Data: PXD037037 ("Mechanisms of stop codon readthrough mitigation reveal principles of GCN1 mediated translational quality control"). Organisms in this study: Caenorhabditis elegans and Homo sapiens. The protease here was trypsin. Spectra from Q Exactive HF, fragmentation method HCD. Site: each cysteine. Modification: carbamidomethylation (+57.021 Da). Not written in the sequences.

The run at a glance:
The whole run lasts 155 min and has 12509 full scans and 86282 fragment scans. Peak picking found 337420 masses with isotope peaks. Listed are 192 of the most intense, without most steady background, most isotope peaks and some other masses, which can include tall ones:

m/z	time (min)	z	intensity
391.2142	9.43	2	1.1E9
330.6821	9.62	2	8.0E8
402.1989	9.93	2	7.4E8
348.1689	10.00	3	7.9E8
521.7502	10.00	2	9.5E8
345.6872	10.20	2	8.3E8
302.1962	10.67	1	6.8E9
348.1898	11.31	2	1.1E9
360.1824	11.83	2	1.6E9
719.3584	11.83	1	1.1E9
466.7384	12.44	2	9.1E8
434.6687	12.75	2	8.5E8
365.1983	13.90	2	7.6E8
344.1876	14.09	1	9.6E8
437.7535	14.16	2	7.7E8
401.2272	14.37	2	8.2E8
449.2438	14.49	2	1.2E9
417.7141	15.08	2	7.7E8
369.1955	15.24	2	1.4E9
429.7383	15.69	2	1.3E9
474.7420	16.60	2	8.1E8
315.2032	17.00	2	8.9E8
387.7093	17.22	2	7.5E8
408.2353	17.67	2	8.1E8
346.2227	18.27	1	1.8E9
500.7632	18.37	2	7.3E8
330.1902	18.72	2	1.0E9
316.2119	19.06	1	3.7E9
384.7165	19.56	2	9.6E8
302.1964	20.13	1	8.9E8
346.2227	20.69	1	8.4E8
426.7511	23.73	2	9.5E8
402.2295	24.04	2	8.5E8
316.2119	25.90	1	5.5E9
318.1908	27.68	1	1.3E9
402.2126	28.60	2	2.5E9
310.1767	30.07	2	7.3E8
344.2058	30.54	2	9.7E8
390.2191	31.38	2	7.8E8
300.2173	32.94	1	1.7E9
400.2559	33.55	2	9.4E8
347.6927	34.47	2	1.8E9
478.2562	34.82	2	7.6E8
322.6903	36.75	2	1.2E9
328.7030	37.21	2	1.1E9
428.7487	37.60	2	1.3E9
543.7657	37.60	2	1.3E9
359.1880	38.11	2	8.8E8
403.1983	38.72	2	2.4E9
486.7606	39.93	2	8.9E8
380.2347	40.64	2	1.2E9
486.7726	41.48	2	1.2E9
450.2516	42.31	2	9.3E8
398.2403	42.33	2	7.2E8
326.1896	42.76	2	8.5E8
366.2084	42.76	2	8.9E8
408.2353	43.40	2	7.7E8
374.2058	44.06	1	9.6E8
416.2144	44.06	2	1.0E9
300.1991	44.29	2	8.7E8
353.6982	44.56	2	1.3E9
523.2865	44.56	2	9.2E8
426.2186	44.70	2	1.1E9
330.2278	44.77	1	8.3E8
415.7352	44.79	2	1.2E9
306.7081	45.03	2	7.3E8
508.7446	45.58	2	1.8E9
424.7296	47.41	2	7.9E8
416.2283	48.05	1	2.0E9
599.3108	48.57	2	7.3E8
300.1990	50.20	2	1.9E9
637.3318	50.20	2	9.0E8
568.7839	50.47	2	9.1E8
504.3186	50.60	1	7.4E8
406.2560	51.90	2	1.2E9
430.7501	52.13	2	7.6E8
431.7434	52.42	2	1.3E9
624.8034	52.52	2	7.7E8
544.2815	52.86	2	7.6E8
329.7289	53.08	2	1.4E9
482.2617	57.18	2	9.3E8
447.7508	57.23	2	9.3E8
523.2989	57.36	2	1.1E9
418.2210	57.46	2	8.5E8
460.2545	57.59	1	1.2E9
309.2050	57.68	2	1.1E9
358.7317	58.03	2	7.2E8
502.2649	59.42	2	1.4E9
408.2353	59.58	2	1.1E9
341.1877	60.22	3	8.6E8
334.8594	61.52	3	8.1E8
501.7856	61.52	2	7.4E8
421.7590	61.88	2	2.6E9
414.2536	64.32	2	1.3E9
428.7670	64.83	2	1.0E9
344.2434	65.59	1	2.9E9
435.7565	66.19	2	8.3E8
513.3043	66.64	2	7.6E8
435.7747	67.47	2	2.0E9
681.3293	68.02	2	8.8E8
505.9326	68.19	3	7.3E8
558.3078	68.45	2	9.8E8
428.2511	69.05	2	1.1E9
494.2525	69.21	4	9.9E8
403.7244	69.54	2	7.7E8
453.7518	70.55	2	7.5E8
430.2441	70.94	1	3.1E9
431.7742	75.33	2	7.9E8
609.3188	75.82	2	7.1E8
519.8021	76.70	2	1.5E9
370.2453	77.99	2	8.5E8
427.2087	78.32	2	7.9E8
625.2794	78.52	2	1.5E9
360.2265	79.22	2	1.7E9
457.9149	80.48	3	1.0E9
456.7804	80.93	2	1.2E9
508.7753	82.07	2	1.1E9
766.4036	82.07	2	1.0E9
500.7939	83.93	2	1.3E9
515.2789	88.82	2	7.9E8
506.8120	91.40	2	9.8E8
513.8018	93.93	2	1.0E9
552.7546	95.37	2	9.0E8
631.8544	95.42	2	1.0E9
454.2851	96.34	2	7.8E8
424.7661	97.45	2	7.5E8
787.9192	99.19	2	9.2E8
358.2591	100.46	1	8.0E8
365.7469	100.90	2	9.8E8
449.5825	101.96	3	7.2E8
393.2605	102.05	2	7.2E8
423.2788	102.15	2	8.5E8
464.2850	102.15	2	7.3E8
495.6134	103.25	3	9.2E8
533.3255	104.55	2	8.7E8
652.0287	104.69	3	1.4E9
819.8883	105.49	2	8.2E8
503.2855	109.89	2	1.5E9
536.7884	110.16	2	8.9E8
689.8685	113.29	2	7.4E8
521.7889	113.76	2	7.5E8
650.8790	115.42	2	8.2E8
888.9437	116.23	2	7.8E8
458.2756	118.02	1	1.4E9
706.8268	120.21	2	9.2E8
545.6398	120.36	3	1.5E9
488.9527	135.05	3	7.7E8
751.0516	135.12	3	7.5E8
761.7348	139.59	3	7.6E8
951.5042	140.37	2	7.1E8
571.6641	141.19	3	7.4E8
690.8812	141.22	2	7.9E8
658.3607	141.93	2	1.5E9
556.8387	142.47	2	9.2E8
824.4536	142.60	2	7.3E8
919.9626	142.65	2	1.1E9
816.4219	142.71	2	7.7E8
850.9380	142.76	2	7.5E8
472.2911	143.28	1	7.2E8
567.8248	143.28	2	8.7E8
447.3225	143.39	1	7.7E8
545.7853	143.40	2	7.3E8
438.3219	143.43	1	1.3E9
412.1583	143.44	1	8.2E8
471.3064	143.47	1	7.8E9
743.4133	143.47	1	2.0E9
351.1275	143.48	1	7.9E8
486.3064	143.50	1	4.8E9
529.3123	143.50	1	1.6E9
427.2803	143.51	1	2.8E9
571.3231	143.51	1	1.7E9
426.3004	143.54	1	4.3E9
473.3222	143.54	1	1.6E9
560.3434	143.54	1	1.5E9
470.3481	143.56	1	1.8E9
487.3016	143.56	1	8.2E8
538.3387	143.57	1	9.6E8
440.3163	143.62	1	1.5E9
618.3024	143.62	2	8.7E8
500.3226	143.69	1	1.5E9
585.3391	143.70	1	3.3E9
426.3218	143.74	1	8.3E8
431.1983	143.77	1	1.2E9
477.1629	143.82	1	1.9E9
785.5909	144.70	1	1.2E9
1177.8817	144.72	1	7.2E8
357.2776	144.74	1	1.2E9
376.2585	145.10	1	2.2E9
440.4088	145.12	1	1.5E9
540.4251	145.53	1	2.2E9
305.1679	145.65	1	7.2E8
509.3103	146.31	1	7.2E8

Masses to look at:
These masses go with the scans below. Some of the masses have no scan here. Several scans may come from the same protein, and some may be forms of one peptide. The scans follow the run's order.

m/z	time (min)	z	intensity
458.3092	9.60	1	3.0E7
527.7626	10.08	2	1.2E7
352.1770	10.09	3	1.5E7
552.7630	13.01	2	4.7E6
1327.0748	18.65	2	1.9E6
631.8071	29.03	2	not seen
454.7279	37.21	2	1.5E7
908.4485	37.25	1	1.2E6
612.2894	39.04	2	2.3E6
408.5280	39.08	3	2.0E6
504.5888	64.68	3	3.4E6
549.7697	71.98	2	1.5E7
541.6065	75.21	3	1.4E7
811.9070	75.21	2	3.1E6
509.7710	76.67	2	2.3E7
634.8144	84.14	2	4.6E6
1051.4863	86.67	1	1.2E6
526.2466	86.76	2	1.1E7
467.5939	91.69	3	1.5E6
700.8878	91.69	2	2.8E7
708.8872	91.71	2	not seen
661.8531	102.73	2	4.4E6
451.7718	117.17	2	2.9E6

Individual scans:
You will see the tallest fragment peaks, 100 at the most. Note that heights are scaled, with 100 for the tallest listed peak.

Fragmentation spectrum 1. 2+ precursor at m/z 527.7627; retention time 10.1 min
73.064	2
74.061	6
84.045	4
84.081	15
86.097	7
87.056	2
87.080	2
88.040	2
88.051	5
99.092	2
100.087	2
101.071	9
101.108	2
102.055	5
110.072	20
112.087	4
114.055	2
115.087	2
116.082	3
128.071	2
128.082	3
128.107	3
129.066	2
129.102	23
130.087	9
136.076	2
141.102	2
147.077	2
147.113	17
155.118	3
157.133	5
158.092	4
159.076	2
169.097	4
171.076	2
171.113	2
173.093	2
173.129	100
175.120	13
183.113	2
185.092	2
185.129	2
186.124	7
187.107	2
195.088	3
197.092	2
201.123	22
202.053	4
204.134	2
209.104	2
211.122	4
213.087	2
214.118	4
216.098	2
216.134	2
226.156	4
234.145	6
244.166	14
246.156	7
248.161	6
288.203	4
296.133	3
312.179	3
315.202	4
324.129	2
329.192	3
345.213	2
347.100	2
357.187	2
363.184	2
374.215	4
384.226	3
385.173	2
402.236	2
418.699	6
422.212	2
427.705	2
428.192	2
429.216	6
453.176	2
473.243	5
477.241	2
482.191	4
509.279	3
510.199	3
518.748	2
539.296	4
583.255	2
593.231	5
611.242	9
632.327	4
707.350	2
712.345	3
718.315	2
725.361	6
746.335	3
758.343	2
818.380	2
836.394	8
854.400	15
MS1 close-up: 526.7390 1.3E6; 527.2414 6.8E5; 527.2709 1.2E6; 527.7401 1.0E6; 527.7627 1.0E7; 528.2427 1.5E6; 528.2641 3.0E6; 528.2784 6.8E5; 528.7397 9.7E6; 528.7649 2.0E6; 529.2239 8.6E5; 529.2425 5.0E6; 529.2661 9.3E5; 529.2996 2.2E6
Peptide: TVEGEHGTPK (near certain)
From: Chromo domain-containing protein cec-4 (cec-4, Q19972)
Peaks accounted for: 74.061 a(1) | 84.045 immonium E-H2O | 84.081 immonium K-NH3 | 101.108 immonium K | 102.055 immonium E | 110.072 immonium H | 129.102 y(1)-H2O | 130.087 y(1)-NH3 | 147.113 y(1) | 159.076 internal GT | 173.129 a(2) | 183.113 b(2)-H2O | 195.088 internal HG | 201.123 b(2) | 226.156 y(2)-H2O | 244.166 y(2) | 324.129 internal GEH | 345.213 y(3) | 363.184 y(7)++ | 384.226 y(4)-H2O | 402.236 y(4) | 418.699 y(8)-H2O++ | 427.705 y(8)++ | 453.176 internal EGEH | 477.241 y(9)++ | 539.296 y(5) | 707.350 y(7)-H2O | 725.361 y(7) | 836.394 y(8)-H2O | 854.400 y(8)

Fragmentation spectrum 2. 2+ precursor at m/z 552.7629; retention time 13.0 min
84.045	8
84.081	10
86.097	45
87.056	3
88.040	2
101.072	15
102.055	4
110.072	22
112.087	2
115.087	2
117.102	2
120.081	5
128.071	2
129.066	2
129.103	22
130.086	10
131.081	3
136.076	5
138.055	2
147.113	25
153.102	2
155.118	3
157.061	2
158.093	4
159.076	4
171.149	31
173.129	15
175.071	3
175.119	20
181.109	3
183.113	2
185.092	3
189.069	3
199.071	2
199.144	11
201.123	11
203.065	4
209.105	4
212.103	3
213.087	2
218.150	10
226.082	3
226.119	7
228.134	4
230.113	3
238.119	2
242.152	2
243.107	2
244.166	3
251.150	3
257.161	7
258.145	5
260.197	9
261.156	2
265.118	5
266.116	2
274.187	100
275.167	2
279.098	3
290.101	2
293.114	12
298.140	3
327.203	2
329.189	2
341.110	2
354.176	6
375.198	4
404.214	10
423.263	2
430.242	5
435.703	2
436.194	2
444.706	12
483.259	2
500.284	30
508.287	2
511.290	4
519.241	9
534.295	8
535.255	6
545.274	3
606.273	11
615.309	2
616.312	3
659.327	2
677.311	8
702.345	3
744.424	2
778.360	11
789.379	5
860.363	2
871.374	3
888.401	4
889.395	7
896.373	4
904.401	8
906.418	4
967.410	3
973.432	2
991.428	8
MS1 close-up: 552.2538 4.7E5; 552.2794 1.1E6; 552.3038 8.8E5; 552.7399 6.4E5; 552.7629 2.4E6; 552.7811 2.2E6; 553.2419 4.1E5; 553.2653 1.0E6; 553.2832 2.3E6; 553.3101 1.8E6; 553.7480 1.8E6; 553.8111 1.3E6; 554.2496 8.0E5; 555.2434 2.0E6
Peptide: LSDSSDPQQK (near certain)
From: Evolutionarily conserved signaling intermediate in Toll pathway, mitochondrial (CELE_Y17G9B.5, Q9N580)
Peaks accounted for: 84.045 immonium Q-NH3 | 84.081 immonium K-NH3 | 86.097 immonium L/I | 88.040 immonium D | 101.072 immonium Q | 129.103 y(1)-H2O | 130.086 y(1)-NH3 | 147.113 y(1) | 173.129 a(2) | 183.113 b(2)-H2O | 201.123 b(2) | 257.161 y(2)-H2O | 258.145 y(2)-NH3 | 290.101 internal SDS | 298.140 b(3)-H2O | 354.176 internal PQQ | 483.259 y(4)-NH3 | 500.284 y(4) | 615.309 y(5) | 702.345 y(6) | 789.379 y(7) | 904.401 y(8) | 991.428 y(9)

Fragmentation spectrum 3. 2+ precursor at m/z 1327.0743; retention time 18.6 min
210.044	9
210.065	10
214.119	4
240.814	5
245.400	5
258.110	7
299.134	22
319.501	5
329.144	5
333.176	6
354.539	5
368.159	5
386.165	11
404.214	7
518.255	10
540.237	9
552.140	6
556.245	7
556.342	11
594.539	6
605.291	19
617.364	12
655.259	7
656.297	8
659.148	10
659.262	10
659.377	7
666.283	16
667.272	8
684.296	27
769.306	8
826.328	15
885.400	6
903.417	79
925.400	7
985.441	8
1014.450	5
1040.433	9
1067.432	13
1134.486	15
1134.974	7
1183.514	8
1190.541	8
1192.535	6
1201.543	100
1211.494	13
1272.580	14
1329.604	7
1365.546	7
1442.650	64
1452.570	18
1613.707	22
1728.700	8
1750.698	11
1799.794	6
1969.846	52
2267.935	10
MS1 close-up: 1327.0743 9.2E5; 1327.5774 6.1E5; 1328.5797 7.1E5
Peptide: not identified

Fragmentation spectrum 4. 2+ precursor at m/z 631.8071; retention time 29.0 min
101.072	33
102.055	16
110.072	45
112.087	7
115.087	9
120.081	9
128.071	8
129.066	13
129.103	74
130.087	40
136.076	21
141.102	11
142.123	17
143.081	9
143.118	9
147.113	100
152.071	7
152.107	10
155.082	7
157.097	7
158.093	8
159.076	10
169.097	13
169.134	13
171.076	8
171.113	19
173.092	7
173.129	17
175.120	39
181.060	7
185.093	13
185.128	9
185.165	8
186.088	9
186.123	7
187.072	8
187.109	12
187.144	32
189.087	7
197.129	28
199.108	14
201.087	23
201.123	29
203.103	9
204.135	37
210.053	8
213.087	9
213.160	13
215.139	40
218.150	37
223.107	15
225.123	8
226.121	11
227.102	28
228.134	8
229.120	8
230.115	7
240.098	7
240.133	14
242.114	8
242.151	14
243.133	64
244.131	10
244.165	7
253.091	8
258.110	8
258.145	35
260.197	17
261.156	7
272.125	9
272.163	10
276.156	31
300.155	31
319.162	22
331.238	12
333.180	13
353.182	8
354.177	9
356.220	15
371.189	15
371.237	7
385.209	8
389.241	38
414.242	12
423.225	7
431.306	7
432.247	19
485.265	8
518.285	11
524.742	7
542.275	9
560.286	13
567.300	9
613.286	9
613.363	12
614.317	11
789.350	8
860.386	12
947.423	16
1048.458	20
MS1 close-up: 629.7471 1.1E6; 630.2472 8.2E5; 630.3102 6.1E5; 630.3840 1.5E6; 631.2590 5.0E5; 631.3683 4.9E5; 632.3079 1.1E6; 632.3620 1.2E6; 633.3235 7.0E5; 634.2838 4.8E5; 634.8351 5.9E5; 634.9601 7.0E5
Peptide: LTTSANDHFEK (near certain)
From: Myosin motor domain-containing protein (hum-8, U4PBY2)
Peaks accounted for: 102.055 immonium E | 110.072 immonium H | 120.081 immonium F | 129.103 y(1)-H2O | 130.087 y(1)-NH3 | 147.113 y(1) | 187.144 a(2) | 197.129 b(2)-H2O | 215.139 b(2) | 258.145 y(2)-H2O | 276.156 y(2) | 385.209 b(4)-H2O | 423.225 y(3) | 524.742 y(9)++ | 542.275 y(4)-H2O | 560.286 y(4) | 789.350 y(6) | 860.386 y(7) | 947.423 y(8) | 1048.458 y(9)

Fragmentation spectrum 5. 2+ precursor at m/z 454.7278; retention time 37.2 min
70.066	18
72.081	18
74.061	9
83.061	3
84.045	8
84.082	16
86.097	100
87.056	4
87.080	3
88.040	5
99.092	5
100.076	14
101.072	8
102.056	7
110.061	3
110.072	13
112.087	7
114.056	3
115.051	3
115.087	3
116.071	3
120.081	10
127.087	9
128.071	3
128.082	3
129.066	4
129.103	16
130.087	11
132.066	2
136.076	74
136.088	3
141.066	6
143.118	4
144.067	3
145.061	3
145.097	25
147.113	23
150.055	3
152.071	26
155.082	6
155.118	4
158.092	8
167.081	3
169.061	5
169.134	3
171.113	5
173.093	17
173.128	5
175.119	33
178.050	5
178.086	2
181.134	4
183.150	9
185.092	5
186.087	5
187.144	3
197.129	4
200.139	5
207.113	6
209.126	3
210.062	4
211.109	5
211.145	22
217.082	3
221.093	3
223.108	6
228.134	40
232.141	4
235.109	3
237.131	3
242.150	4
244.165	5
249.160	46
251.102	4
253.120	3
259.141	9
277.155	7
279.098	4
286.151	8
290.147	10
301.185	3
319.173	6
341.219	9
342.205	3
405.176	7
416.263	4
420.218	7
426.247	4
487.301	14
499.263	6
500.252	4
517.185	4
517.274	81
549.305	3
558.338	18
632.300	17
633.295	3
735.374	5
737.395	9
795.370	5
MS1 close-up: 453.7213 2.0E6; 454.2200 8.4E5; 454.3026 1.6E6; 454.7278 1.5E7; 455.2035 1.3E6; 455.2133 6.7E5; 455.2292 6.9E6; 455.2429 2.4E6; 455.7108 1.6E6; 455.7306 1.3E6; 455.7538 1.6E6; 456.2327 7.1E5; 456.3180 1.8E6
Peptide: LYDPTSGR (near certain)
From: ABC transmembrane type-1 domain-containing protein (haf-3, O17895)
Peaks accounted for: 70.066 immonium P | 74.061 immonium T | 86.097 immonium L/I | 88.040 immonium D | 112.087 immonium R-NH3 | 136.076 immonium Y | 145.061 internal SG | 158.092 y(1)-NH3 | 175.119 y(1) | 232.141 y(2) | 249.160 a(2) | 251.102 internal YD-CO | 259.141 y(5)++ | 277.155 b(2) | 279.098 internal YD | 319.173 y(3) | 420.218 y(4) | 499.263 y(5)-H2O | 500.252 y(5)-NH3 | 517.274 y(5) | 632.300 y(6) | 795.370 y(7)

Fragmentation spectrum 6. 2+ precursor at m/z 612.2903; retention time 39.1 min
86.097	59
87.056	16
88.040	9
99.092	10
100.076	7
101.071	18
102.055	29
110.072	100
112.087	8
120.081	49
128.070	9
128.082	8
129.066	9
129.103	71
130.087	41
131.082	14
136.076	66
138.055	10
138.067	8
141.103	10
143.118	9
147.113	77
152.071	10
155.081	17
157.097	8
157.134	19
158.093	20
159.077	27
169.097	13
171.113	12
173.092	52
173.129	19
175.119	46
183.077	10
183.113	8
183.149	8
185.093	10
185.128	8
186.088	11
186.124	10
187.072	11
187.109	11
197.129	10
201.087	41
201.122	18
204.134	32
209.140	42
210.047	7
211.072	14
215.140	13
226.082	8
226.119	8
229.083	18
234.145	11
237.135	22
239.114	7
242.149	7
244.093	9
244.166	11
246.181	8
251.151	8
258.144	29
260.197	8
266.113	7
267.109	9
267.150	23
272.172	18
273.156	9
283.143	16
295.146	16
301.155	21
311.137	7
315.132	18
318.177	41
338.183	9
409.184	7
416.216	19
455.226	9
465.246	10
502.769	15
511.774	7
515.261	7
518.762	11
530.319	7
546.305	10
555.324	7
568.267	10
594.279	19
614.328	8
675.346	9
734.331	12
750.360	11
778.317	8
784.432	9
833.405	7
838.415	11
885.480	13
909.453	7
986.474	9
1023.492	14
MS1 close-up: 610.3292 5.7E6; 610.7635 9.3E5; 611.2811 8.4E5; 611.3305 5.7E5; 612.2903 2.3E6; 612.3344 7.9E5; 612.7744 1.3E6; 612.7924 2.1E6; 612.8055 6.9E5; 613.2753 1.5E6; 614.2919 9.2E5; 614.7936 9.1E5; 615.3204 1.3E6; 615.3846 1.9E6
Peptide: AENAYEHYVK (near certain)
From: Myosin motor domain-containing protein (hum-8, U4PBY2)
Peaks accounted for: 87.056 immonium N | 102.055 immonium E | 110.072 immonium H | 129.103 y(1)-H2O | 130.087 y(1)-NH3 | 136.076 immonium Y | 147.113 y(1) | 173.092 a(2) | 183.077 b(2)-H2O | 201.087 b(2) | 246.181 y(2) | 315.132 b(3) | 338.183 y(5)++ | 455.226 y(7)++ | 546.305 y(4) | 568.267 y(9)-NH3++ | 675.346 y(5) | 838.415 y(6) | 909.453 y(7) | 1023.492 y(8)

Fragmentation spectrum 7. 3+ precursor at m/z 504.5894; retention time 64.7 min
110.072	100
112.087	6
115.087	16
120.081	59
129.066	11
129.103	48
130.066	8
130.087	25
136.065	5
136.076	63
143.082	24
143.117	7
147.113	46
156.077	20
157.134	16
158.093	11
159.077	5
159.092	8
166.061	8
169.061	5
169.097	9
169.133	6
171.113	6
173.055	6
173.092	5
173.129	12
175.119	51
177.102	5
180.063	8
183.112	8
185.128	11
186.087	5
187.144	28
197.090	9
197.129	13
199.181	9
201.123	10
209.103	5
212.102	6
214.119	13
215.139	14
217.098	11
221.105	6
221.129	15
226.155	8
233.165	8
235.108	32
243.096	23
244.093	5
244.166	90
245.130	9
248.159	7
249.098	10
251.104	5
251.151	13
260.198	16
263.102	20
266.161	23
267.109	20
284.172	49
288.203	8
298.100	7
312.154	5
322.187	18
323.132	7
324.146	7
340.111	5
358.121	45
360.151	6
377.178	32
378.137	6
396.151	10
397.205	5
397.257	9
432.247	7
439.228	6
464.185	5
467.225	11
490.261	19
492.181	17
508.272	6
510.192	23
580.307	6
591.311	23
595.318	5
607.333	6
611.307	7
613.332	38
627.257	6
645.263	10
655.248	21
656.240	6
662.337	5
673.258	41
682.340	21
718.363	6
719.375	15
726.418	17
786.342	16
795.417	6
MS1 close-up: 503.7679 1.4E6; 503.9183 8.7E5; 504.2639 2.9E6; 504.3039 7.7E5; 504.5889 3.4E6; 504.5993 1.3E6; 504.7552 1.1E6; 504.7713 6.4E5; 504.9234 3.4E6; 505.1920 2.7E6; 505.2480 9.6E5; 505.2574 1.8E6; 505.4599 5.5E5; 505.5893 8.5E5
Peptide: EHENYLISEIHK (near certain)
From: Myosin motor domain-containing protein (hum-8, U4PBY2)
Peaks accounted for: 110.072 immonium H | 129.103 y(1)-H2O | 130.087 y(1)-NH3 | 136.076 immonium Y | 147.113 y(1) | 249.098 b(2)-H2O | 266.161 y(2)-H2O | 267.109 b(2) | 284.172 y(2) | 396.151 b(3) | 397.257 y(3) | 467.225 internal SEIH | 492.181 b(4)-H2O | 510.192 b(4) | 595.318 y(5)-H2O | 613.332 y(5) | 645.263 a(5) | 655.248 b(5)-H2O | 673.258 b(5) | 726.418 y(6) | 786.342 b(6)

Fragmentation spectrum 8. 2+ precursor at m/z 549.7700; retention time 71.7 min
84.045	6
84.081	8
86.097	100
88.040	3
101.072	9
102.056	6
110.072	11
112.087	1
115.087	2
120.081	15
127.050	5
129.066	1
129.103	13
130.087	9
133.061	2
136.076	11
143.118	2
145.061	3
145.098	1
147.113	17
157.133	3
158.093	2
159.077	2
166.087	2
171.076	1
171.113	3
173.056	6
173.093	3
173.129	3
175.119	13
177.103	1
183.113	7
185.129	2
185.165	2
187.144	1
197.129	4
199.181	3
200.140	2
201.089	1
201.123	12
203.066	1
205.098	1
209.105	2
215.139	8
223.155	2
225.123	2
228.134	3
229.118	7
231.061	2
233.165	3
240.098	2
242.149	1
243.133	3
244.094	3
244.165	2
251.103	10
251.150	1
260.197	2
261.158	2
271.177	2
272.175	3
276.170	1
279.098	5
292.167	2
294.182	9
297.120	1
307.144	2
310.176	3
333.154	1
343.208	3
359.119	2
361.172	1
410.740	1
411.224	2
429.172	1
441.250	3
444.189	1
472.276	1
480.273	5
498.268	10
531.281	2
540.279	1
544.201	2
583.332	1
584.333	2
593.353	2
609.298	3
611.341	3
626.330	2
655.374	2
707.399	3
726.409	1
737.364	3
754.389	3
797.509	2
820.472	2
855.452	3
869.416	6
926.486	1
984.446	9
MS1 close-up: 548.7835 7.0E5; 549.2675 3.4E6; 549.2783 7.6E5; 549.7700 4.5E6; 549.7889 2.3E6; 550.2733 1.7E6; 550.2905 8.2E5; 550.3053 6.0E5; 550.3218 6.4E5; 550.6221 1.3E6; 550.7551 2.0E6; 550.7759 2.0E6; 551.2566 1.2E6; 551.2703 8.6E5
Peptide: GDDSLLSTYK (near certain)
From: Chromo domain-containing protein cec-4 (cec-4, Q19972)
Peaks accounted for: 84.081 immonium K-NH3 | 86.097 immonium L/I | 88.040 immonium D | 129.103 y(1)-H2O | 130.087 y(1)-NH3 | 136.076 immonium Y | 145.061 a(2) | 147.113 y(1) | 173.056 b(2) | 292.167 y(2)-H2O | 310.176 y(2) | 411.224 y(3) | 611.341 y(5) | 707.399 y(6)-NH3 | 926.486 y(8)

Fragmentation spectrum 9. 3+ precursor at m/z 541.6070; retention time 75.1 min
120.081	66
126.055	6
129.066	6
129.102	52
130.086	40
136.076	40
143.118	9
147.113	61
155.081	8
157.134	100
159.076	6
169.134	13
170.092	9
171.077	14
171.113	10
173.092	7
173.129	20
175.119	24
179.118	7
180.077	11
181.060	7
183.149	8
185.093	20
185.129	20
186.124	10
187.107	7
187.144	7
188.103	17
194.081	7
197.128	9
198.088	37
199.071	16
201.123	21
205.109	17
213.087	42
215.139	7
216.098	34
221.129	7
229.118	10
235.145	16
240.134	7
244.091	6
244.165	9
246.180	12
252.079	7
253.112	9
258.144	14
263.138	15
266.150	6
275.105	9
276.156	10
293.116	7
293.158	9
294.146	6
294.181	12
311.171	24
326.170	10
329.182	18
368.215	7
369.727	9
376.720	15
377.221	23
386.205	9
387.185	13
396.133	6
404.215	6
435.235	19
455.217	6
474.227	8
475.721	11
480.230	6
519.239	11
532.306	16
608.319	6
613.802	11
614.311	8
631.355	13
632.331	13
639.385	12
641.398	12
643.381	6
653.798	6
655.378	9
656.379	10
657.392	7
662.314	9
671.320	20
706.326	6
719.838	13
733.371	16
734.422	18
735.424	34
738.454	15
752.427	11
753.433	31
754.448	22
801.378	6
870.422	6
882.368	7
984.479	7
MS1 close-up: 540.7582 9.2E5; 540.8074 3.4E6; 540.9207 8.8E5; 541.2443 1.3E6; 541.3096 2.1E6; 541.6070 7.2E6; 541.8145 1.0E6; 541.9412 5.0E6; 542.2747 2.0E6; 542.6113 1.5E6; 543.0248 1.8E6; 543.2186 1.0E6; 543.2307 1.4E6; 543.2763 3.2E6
Peptide: AIPDLENHTLDQEK (near certain)
From: Chromo domain-containing protein cec-4 (cec-4, Q19972)
Peaks accounted for: 129.102 y(1)-H2O | 130.086 y(1)-NH3 | 147.113 y(1) | 157.134 a(2) | 185.129 b(2) | 258.144 y(2)-H2O | 276.156 y(2) | 326.170 internal IPD | 386.205 y(3)-H2O | 387.185 y(3)-NH3 | 404.215 y(3) | 455.217 internal PDLE | 480.230 y(12)+++ | 519.239 y(4) | 613.802 y(10)++ | 614.311 y(5)-H2O | 632.331 y(5) | 662.314 y(11)-H2O++ | 671.320 y(11)++ | 719.838 y(12)++ | 733.371 y(6) | 870.422 y(7) | 984.479 y(8)

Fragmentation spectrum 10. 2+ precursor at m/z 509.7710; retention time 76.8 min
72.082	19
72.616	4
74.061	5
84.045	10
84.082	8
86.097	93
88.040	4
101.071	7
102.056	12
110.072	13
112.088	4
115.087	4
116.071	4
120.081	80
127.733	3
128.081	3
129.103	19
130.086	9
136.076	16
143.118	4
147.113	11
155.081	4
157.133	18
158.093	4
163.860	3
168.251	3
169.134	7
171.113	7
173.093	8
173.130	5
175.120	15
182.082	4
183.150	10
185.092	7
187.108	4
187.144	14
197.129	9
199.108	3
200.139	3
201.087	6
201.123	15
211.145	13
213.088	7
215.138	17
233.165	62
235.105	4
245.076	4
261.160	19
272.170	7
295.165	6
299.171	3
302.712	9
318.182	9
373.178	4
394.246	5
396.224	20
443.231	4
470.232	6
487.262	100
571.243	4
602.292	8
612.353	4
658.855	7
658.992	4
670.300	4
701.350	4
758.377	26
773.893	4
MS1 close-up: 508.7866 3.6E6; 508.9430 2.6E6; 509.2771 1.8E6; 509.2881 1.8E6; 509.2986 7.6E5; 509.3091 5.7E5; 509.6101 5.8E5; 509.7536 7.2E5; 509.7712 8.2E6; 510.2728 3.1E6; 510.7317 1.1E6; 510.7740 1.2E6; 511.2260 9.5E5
Peptide: FLGVDPGTGR (very likely)
From: Calpain clp-1 (clp-1, P34308)
Peaks accounted for: 72.082 immonium V | 74.061 immonium T | 86.097 immonium L/I | 88.040 immonium D | 112.088 immonium R-NH3 | 120.081 immonium F | 143.118 internal LG-CO | 155.081 internal PG | 158.093 y(1)-NH3 | 171.113 internal LG | 175.120 y(1) | 185.092 internal DP-CO | 213.088 internal DP | 233.165 a(2) | 261.160 b(2) | 318.182 b(3) | 373.178 y(4)-NH3 | 470.232 y(5)-NH3 | 487.262 y(5) | 602.292 y(6) | 701.350 y(7) | 758.377 y(8)

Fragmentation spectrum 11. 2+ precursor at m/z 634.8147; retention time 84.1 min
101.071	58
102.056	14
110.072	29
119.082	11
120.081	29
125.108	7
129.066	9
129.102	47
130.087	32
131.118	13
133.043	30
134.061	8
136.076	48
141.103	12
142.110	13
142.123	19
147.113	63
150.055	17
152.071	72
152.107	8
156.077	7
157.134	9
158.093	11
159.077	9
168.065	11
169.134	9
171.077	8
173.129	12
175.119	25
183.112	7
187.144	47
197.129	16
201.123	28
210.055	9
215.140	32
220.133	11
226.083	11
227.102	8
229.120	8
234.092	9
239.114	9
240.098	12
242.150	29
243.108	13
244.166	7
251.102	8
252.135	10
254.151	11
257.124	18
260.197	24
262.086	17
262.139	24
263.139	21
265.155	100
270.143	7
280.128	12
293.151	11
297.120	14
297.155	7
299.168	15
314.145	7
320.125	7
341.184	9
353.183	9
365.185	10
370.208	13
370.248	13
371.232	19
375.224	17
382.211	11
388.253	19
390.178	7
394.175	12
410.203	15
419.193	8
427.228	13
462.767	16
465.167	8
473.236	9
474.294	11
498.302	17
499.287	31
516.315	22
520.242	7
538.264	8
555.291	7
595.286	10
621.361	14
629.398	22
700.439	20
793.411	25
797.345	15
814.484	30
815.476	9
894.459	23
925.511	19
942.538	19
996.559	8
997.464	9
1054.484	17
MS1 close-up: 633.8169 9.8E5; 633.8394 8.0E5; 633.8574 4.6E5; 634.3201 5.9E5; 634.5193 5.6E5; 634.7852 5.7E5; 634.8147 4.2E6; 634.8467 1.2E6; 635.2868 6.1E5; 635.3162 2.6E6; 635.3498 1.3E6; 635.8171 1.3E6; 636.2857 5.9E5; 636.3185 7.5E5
Peptide: LTCTGDFVIDK (near certain)
From: Peptidase M14 carboxypeptidase A domain-containing protein (cpd-1, P91359)
Peaks accounted for: 120.081 immonium F | 129.102 y(1)-H2O | 130.087 y(1)-NH3 | 133.043 immonium C(cam) | 147.113 y(1) | 187.144 a(2) | 197.129 b(2)-H2O | 215.140 b(2) | 262.139 y(2) | 375.224 y(3) | 474.294 y(4) | 621.361 y(5) | 793.411 y(7) | 894.459 y(8) | 1054.484 y(9)
Another precursor seems to contribute: ASLSLSDGSFER/2 at m/z 634.81, with 159.077 b(2) | 175.119 y(1) | 538.264 y(4) | 595.286 y(5) | 797.345 y(7) | 997.464 y(9)

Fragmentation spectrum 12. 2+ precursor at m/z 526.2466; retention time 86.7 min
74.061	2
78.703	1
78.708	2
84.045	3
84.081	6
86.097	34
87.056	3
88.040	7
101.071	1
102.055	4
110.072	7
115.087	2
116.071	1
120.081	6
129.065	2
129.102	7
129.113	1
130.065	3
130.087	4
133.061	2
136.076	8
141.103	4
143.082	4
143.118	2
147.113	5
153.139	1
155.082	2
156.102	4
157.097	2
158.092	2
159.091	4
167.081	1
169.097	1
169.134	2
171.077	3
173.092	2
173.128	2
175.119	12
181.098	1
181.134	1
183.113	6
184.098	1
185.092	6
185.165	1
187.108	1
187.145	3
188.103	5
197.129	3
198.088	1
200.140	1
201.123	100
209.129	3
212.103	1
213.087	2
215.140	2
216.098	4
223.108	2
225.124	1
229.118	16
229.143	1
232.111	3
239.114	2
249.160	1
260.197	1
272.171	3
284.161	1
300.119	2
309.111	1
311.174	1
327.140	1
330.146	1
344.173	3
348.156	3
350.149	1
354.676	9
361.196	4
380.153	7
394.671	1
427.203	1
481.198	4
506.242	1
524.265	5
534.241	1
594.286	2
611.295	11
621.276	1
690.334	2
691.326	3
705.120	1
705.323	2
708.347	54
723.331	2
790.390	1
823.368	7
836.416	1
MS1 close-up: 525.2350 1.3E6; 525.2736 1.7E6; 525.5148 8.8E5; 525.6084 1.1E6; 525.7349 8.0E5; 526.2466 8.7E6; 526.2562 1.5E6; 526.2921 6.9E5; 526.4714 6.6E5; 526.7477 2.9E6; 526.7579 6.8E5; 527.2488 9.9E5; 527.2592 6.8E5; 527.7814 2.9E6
Peptide: DIDPSYWR (near certain)
From: ABC transmembrane type-1 domain-containing protein (haf-3, O17895)
Peaks accounted for: 86.097 immonium L/I | 88.040 a(1) | 129.113 immonium R | 136.076 immonium Y | 157.097 internal PS-CO | 158.092 y(1)-NH3 | 159.091 immonium W | 167.081 internal PS-H2O | 175.119 y(1) | 185.092 internal PS | 201.123 a(2) | 213.087 internal DP | 229.118 b(2) | 300.119 internal DPS | 330.146 internal PSY-H2O | 344.173 y(2)-NH3 | 348.156 internal PSY | 350.149 internal YW | 354.676 y(5)++ | 361.196 y(2) | 524.265 y(3) | 611.295 y(4) | 690.334 y(5)-H2O | 691.326 y(5)-NH3 | 708.347 y(5) | 823.368 y(6)

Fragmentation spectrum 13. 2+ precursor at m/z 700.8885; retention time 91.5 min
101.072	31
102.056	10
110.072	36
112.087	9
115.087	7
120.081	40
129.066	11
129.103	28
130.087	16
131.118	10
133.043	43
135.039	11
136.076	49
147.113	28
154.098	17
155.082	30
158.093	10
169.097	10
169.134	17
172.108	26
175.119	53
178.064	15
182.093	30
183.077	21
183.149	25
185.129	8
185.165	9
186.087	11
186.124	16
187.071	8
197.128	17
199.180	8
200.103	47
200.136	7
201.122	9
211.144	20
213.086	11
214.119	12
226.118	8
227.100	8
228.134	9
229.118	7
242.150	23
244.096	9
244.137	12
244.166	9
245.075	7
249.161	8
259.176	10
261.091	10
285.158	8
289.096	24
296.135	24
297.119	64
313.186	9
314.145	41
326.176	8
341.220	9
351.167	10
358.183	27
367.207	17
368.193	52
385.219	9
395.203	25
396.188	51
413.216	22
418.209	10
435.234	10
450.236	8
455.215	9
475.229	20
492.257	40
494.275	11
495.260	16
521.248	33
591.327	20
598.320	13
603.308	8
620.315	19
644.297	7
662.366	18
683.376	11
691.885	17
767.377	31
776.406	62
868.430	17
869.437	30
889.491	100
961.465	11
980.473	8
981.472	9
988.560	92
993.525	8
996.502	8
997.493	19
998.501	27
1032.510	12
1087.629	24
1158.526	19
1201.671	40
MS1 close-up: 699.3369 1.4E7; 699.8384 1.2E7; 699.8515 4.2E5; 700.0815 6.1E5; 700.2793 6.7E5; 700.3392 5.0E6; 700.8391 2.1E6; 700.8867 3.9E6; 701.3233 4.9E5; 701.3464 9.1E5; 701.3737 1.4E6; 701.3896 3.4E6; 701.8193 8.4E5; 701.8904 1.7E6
Peptide: QANVVINAVGPYR (near certain)
From: Lipid droplet localized protein (ldp-1, Q9GZE9)
Peaks accounted for: 101.072 a(1) | 112.087 immonium R-NH3 | 136.076 immonium Y | 155.082 internal GP | 158.093 y(1)-NH3 | 172.108 a(2) | 175.119 y(1) | 182.093 b(2)-H2O | 183.077 b(2)-NH3 | 186.087 internal AN | 186.124 internal NV-CO | 200.103 b(2) | 214.119 internal NV | 228.134 internal IN | 285.158 internal ANV | 296.135 b(3)-H2O | 297.119 b(3)-NH3 | 313.186 internal NVV | 314.145 b(3) | 385.219 a(4) | 395.203 b(4)-H2O | 396.188 b(4)-NH3 | 413.216 b(4) | 418.209 y(3)-NH3 | 435.234 y(3) | 475.229 y(4)-NH3 | 492.257 y(4) | 494.275 b(5)-H2O | 495.260 b(5)-NH3 | 591.327 y(5) | 662.366 y(6) | 691.885 parent-H2O++ | 776.406 y(7) | 889.491 y(8) | 988.560 y(9) | 1087.629 y(10) | 1201.671 y(11)

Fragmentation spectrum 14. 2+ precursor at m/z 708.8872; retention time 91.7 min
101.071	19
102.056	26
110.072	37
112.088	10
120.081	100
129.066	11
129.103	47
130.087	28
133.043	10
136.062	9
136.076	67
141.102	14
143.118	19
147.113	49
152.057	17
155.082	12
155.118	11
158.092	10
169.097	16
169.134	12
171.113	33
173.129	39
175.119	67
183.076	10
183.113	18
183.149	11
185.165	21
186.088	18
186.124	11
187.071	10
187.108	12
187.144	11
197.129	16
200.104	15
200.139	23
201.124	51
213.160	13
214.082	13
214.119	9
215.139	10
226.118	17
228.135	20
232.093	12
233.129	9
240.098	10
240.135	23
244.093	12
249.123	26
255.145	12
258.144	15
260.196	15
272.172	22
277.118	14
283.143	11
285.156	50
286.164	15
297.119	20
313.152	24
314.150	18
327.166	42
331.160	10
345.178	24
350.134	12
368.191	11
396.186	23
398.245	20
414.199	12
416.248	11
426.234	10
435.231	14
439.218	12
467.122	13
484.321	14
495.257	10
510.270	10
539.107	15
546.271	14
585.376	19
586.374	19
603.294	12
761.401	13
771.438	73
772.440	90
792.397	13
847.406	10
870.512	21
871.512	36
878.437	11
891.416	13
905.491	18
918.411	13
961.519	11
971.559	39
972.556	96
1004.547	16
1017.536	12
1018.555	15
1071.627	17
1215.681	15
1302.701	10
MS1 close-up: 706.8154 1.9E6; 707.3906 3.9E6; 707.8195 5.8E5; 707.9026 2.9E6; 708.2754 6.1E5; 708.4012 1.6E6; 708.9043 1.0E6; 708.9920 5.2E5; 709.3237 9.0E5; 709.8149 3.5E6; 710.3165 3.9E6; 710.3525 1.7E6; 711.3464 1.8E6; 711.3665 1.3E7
Peptide: not identified

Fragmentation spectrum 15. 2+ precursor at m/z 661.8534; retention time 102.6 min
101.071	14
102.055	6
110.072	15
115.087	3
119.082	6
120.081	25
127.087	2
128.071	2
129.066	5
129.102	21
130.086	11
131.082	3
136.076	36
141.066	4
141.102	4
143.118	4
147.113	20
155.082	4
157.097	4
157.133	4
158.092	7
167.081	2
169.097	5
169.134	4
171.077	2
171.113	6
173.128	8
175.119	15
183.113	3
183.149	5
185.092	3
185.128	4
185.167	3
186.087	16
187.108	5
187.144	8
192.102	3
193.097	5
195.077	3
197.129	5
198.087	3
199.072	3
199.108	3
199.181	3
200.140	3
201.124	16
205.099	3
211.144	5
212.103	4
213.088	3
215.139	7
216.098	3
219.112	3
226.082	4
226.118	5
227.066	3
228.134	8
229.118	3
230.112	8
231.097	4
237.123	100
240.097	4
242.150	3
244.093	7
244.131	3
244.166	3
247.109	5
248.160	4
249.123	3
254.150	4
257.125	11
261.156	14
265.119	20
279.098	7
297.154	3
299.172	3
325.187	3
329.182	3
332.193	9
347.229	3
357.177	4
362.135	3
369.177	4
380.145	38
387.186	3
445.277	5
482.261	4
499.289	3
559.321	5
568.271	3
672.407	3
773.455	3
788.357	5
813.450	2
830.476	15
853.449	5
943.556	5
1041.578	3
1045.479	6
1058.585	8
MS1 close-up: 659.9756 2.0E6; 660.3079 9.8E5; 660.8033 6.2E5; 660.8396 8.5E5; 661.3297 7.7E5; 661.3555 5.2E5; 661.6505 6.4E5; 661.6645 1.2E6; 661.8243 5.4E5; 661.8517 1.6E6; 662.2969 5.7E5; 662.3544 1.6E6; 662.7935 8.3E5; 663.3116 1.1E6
Peptide: TYDIGTLNLANK (near certain)
From: Transthyretin-like family protein (ttr-29, Q22034)
Peaks accounted for: 129.102 y(1)-H2O | 130.086 y(1)-NH3 | 136.076 immonium Y | 143.118 internal IG-CO | 147.113 y(1) | 157.133 internal LA-CO | 158.092 internal AN-CO | 171.113 internal IG | 185.128 internal LA | 186.087 internal AN | 187.144 internal TL-CO | 197.129 internal TL-H2O | 200.140 internal LN-CO | 201.124 internal DI-CO | 215.139 internal TL | 228.134 internal LN | 229.118 internal DI | 237.123 a(2) | 244.131 y(2)-NH3 | 247.109 b(2)-H2O | 261.156 y(2) | 265.119 b(2) | 279.098 internal YD | 299.172 internal NLA | 329.182 internal TLN | 332.193 y(3) | 362.135 b(3)-H2O | 380.145 b(3) | 387.186 internal DIGT | 445.277 y(4) | 559.321 y(5) | 672.407 y(6) | 773.455 y(7) | 813.450 y(8)-NH3 | 830.476 y(8) | 943.556 y(9) | 1058.585 y(10)

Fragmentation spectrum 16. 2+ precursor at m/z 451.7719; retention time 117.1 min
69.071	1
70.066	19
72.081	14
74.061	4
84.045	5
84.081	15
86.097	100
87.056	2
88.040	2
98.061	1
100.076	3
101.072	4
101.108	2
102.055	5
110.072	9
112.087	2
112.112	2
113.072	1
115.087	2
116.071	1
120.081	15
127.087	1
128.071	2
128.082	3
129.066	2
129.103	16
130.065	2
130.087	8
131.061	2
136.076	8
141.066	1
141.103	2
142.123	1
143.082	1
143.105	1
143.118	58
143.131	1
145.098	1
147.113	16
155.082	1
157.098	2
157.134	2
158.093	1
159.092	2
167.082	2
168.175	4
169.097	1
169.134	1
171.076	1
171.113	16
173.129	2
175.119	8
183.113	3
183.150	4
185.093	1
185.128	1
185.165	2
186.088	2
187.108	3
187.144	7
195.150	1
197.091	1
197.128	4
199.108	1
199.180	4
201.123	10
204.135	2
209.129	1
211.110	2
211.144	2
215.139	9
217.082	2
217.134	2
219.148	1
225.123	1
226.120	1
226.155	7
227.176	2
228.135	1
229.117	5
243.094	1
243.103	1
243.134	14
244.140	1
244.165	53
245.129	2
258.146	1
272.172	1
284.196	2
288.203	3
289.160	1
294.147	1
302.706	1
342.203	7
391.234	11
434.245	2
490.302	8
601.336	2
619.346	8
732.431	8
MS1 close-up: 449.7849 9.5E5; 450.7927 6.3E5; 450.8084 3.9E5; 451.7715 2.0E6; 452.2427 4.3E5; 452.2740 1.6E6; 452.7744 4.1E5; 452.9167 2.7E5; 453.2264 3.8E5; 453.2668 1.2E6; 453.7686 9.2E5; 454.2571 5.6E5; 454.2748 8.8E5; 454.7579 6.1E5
Peptide: GLLEVFPK (near certain)
From: Evolutionarily conserved signaling intermediate in Toll pathway, mitochondrial (CELE_Y17G9B.5, Q9N580)
Peaks accounted for: 70.066 immonium P | 72.081 immonium V | 84.045 immonium E-H2O | 84.081 immonium K-NH3 | 86.097 immonium L/I | 101.108 immonium K | 102.055 immonium E | 120.081 immonium F | 129.103 y(1)-H2O | 130.087 y(1)-NH3 | 143.118 a(2) | 147.113 y(1) | 171.113 b(2) | 199.180 internal LL-CO | 201.123 internal EV-CO | 211.110 internal EV-H2O | 215.139 internal LE-CO | 217.134 internal FP-CO | 225.123 internal LE-H2O | 226.155 y(2)-H2O | 227.176 internal LL | 229.117 internal EV | 243.134 internal LE | 244.165 y(2) | 245.129 internal FP | 284.196 b(3) | 342.203 internal LEV | 391.234 y(3) | 490.302 y(4) | 601.336 y(5)-H2O | 619.346 y(5) | 732.431 y(6)

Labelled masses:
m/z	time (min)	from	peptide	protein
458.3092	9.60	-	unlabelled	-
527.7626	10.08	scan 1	TVEGEHGTPK	cec-4
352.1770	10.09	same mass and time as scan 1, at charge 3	TVEGEHGTPK	cec-4
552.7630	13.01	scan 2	LSDSSDPQQK	Evolutionarily conserved signaling intermediate in Toll pathway, mitochondrial (Q9N580)
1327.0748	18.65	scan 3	unlabelled	-
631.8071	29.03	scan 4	LTTSANDHFEK	hum-8
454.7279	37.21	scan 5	LYDPTSGR	haf-3
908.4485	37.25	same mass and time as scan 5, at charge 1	LYDPTSGR	haf-3
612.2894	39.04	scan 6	AENAYEHYVK	hum-8
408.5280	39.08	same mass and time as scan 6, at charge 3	AENAYEHYVK	hum-8
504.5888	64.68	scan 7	EHENYLISEIHK	hum-8
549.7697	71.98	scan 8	GDDSLLSTYK	cec-4
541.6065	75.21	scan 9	AIPDLENHTLDQEK	cec-4
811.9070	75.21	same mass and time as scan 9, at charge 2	AIPDLENHTLDQEK	cec-4
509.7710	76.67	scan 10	FLGVDPGTGR	clp-1
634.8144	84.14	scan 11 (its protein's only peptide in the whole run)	LTCTGDFVIDK	cpd-1 (rests on one peptide)
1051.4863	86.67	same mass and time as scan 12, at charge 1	DIDPSYWR	haf-3
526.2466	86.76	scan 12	DIDPSYWR	haf-3
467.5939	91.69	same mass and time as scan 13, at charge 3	QANVVINAVGPYR	ldp-1
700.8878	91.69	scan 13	QANVVINAVGPYR	ldp-1
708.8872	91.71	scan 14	unlabelled	-
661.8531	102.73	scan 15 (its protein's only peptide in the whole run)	TYDIGTLNLANK	ttr-29 (rests on one peptide)
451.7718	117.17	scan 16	GLLEVFPK	Evolutionarily conserved signaling intermediate in Toll pathway, mitochondrial (Q9N580)

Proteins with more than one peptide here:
- Scans 1, 8 and 9: 3 peptides of Chromo domain-containing protein cec-4 (cec-4, Q19972). These scans cover residues 5-14, 64-73 and 213-226 of its 270 residues.
- Scans 2 and 16: 2 peptides of Evolutionarily conserved signaling intermediate in Toll pathway, mitochondrial (CELE_Y17G9B.5, Q9N580). These scans cover residues 87-94 and 206-215 of its 350 residues.
- Scans 4, 6 and 7: 3 peptides of Myosin motor domain-containing protein (hum-8, U4PBY2). These scans cover residues 954-974 and 1036-1047 of its 1279 residues.
- Scans 5 and 12: 2 peptides of ABC transmembrane type-1 domain-containing protein (haf-3, O17895). These scans cover residues 464-471 and 481-488 of its 666 residues.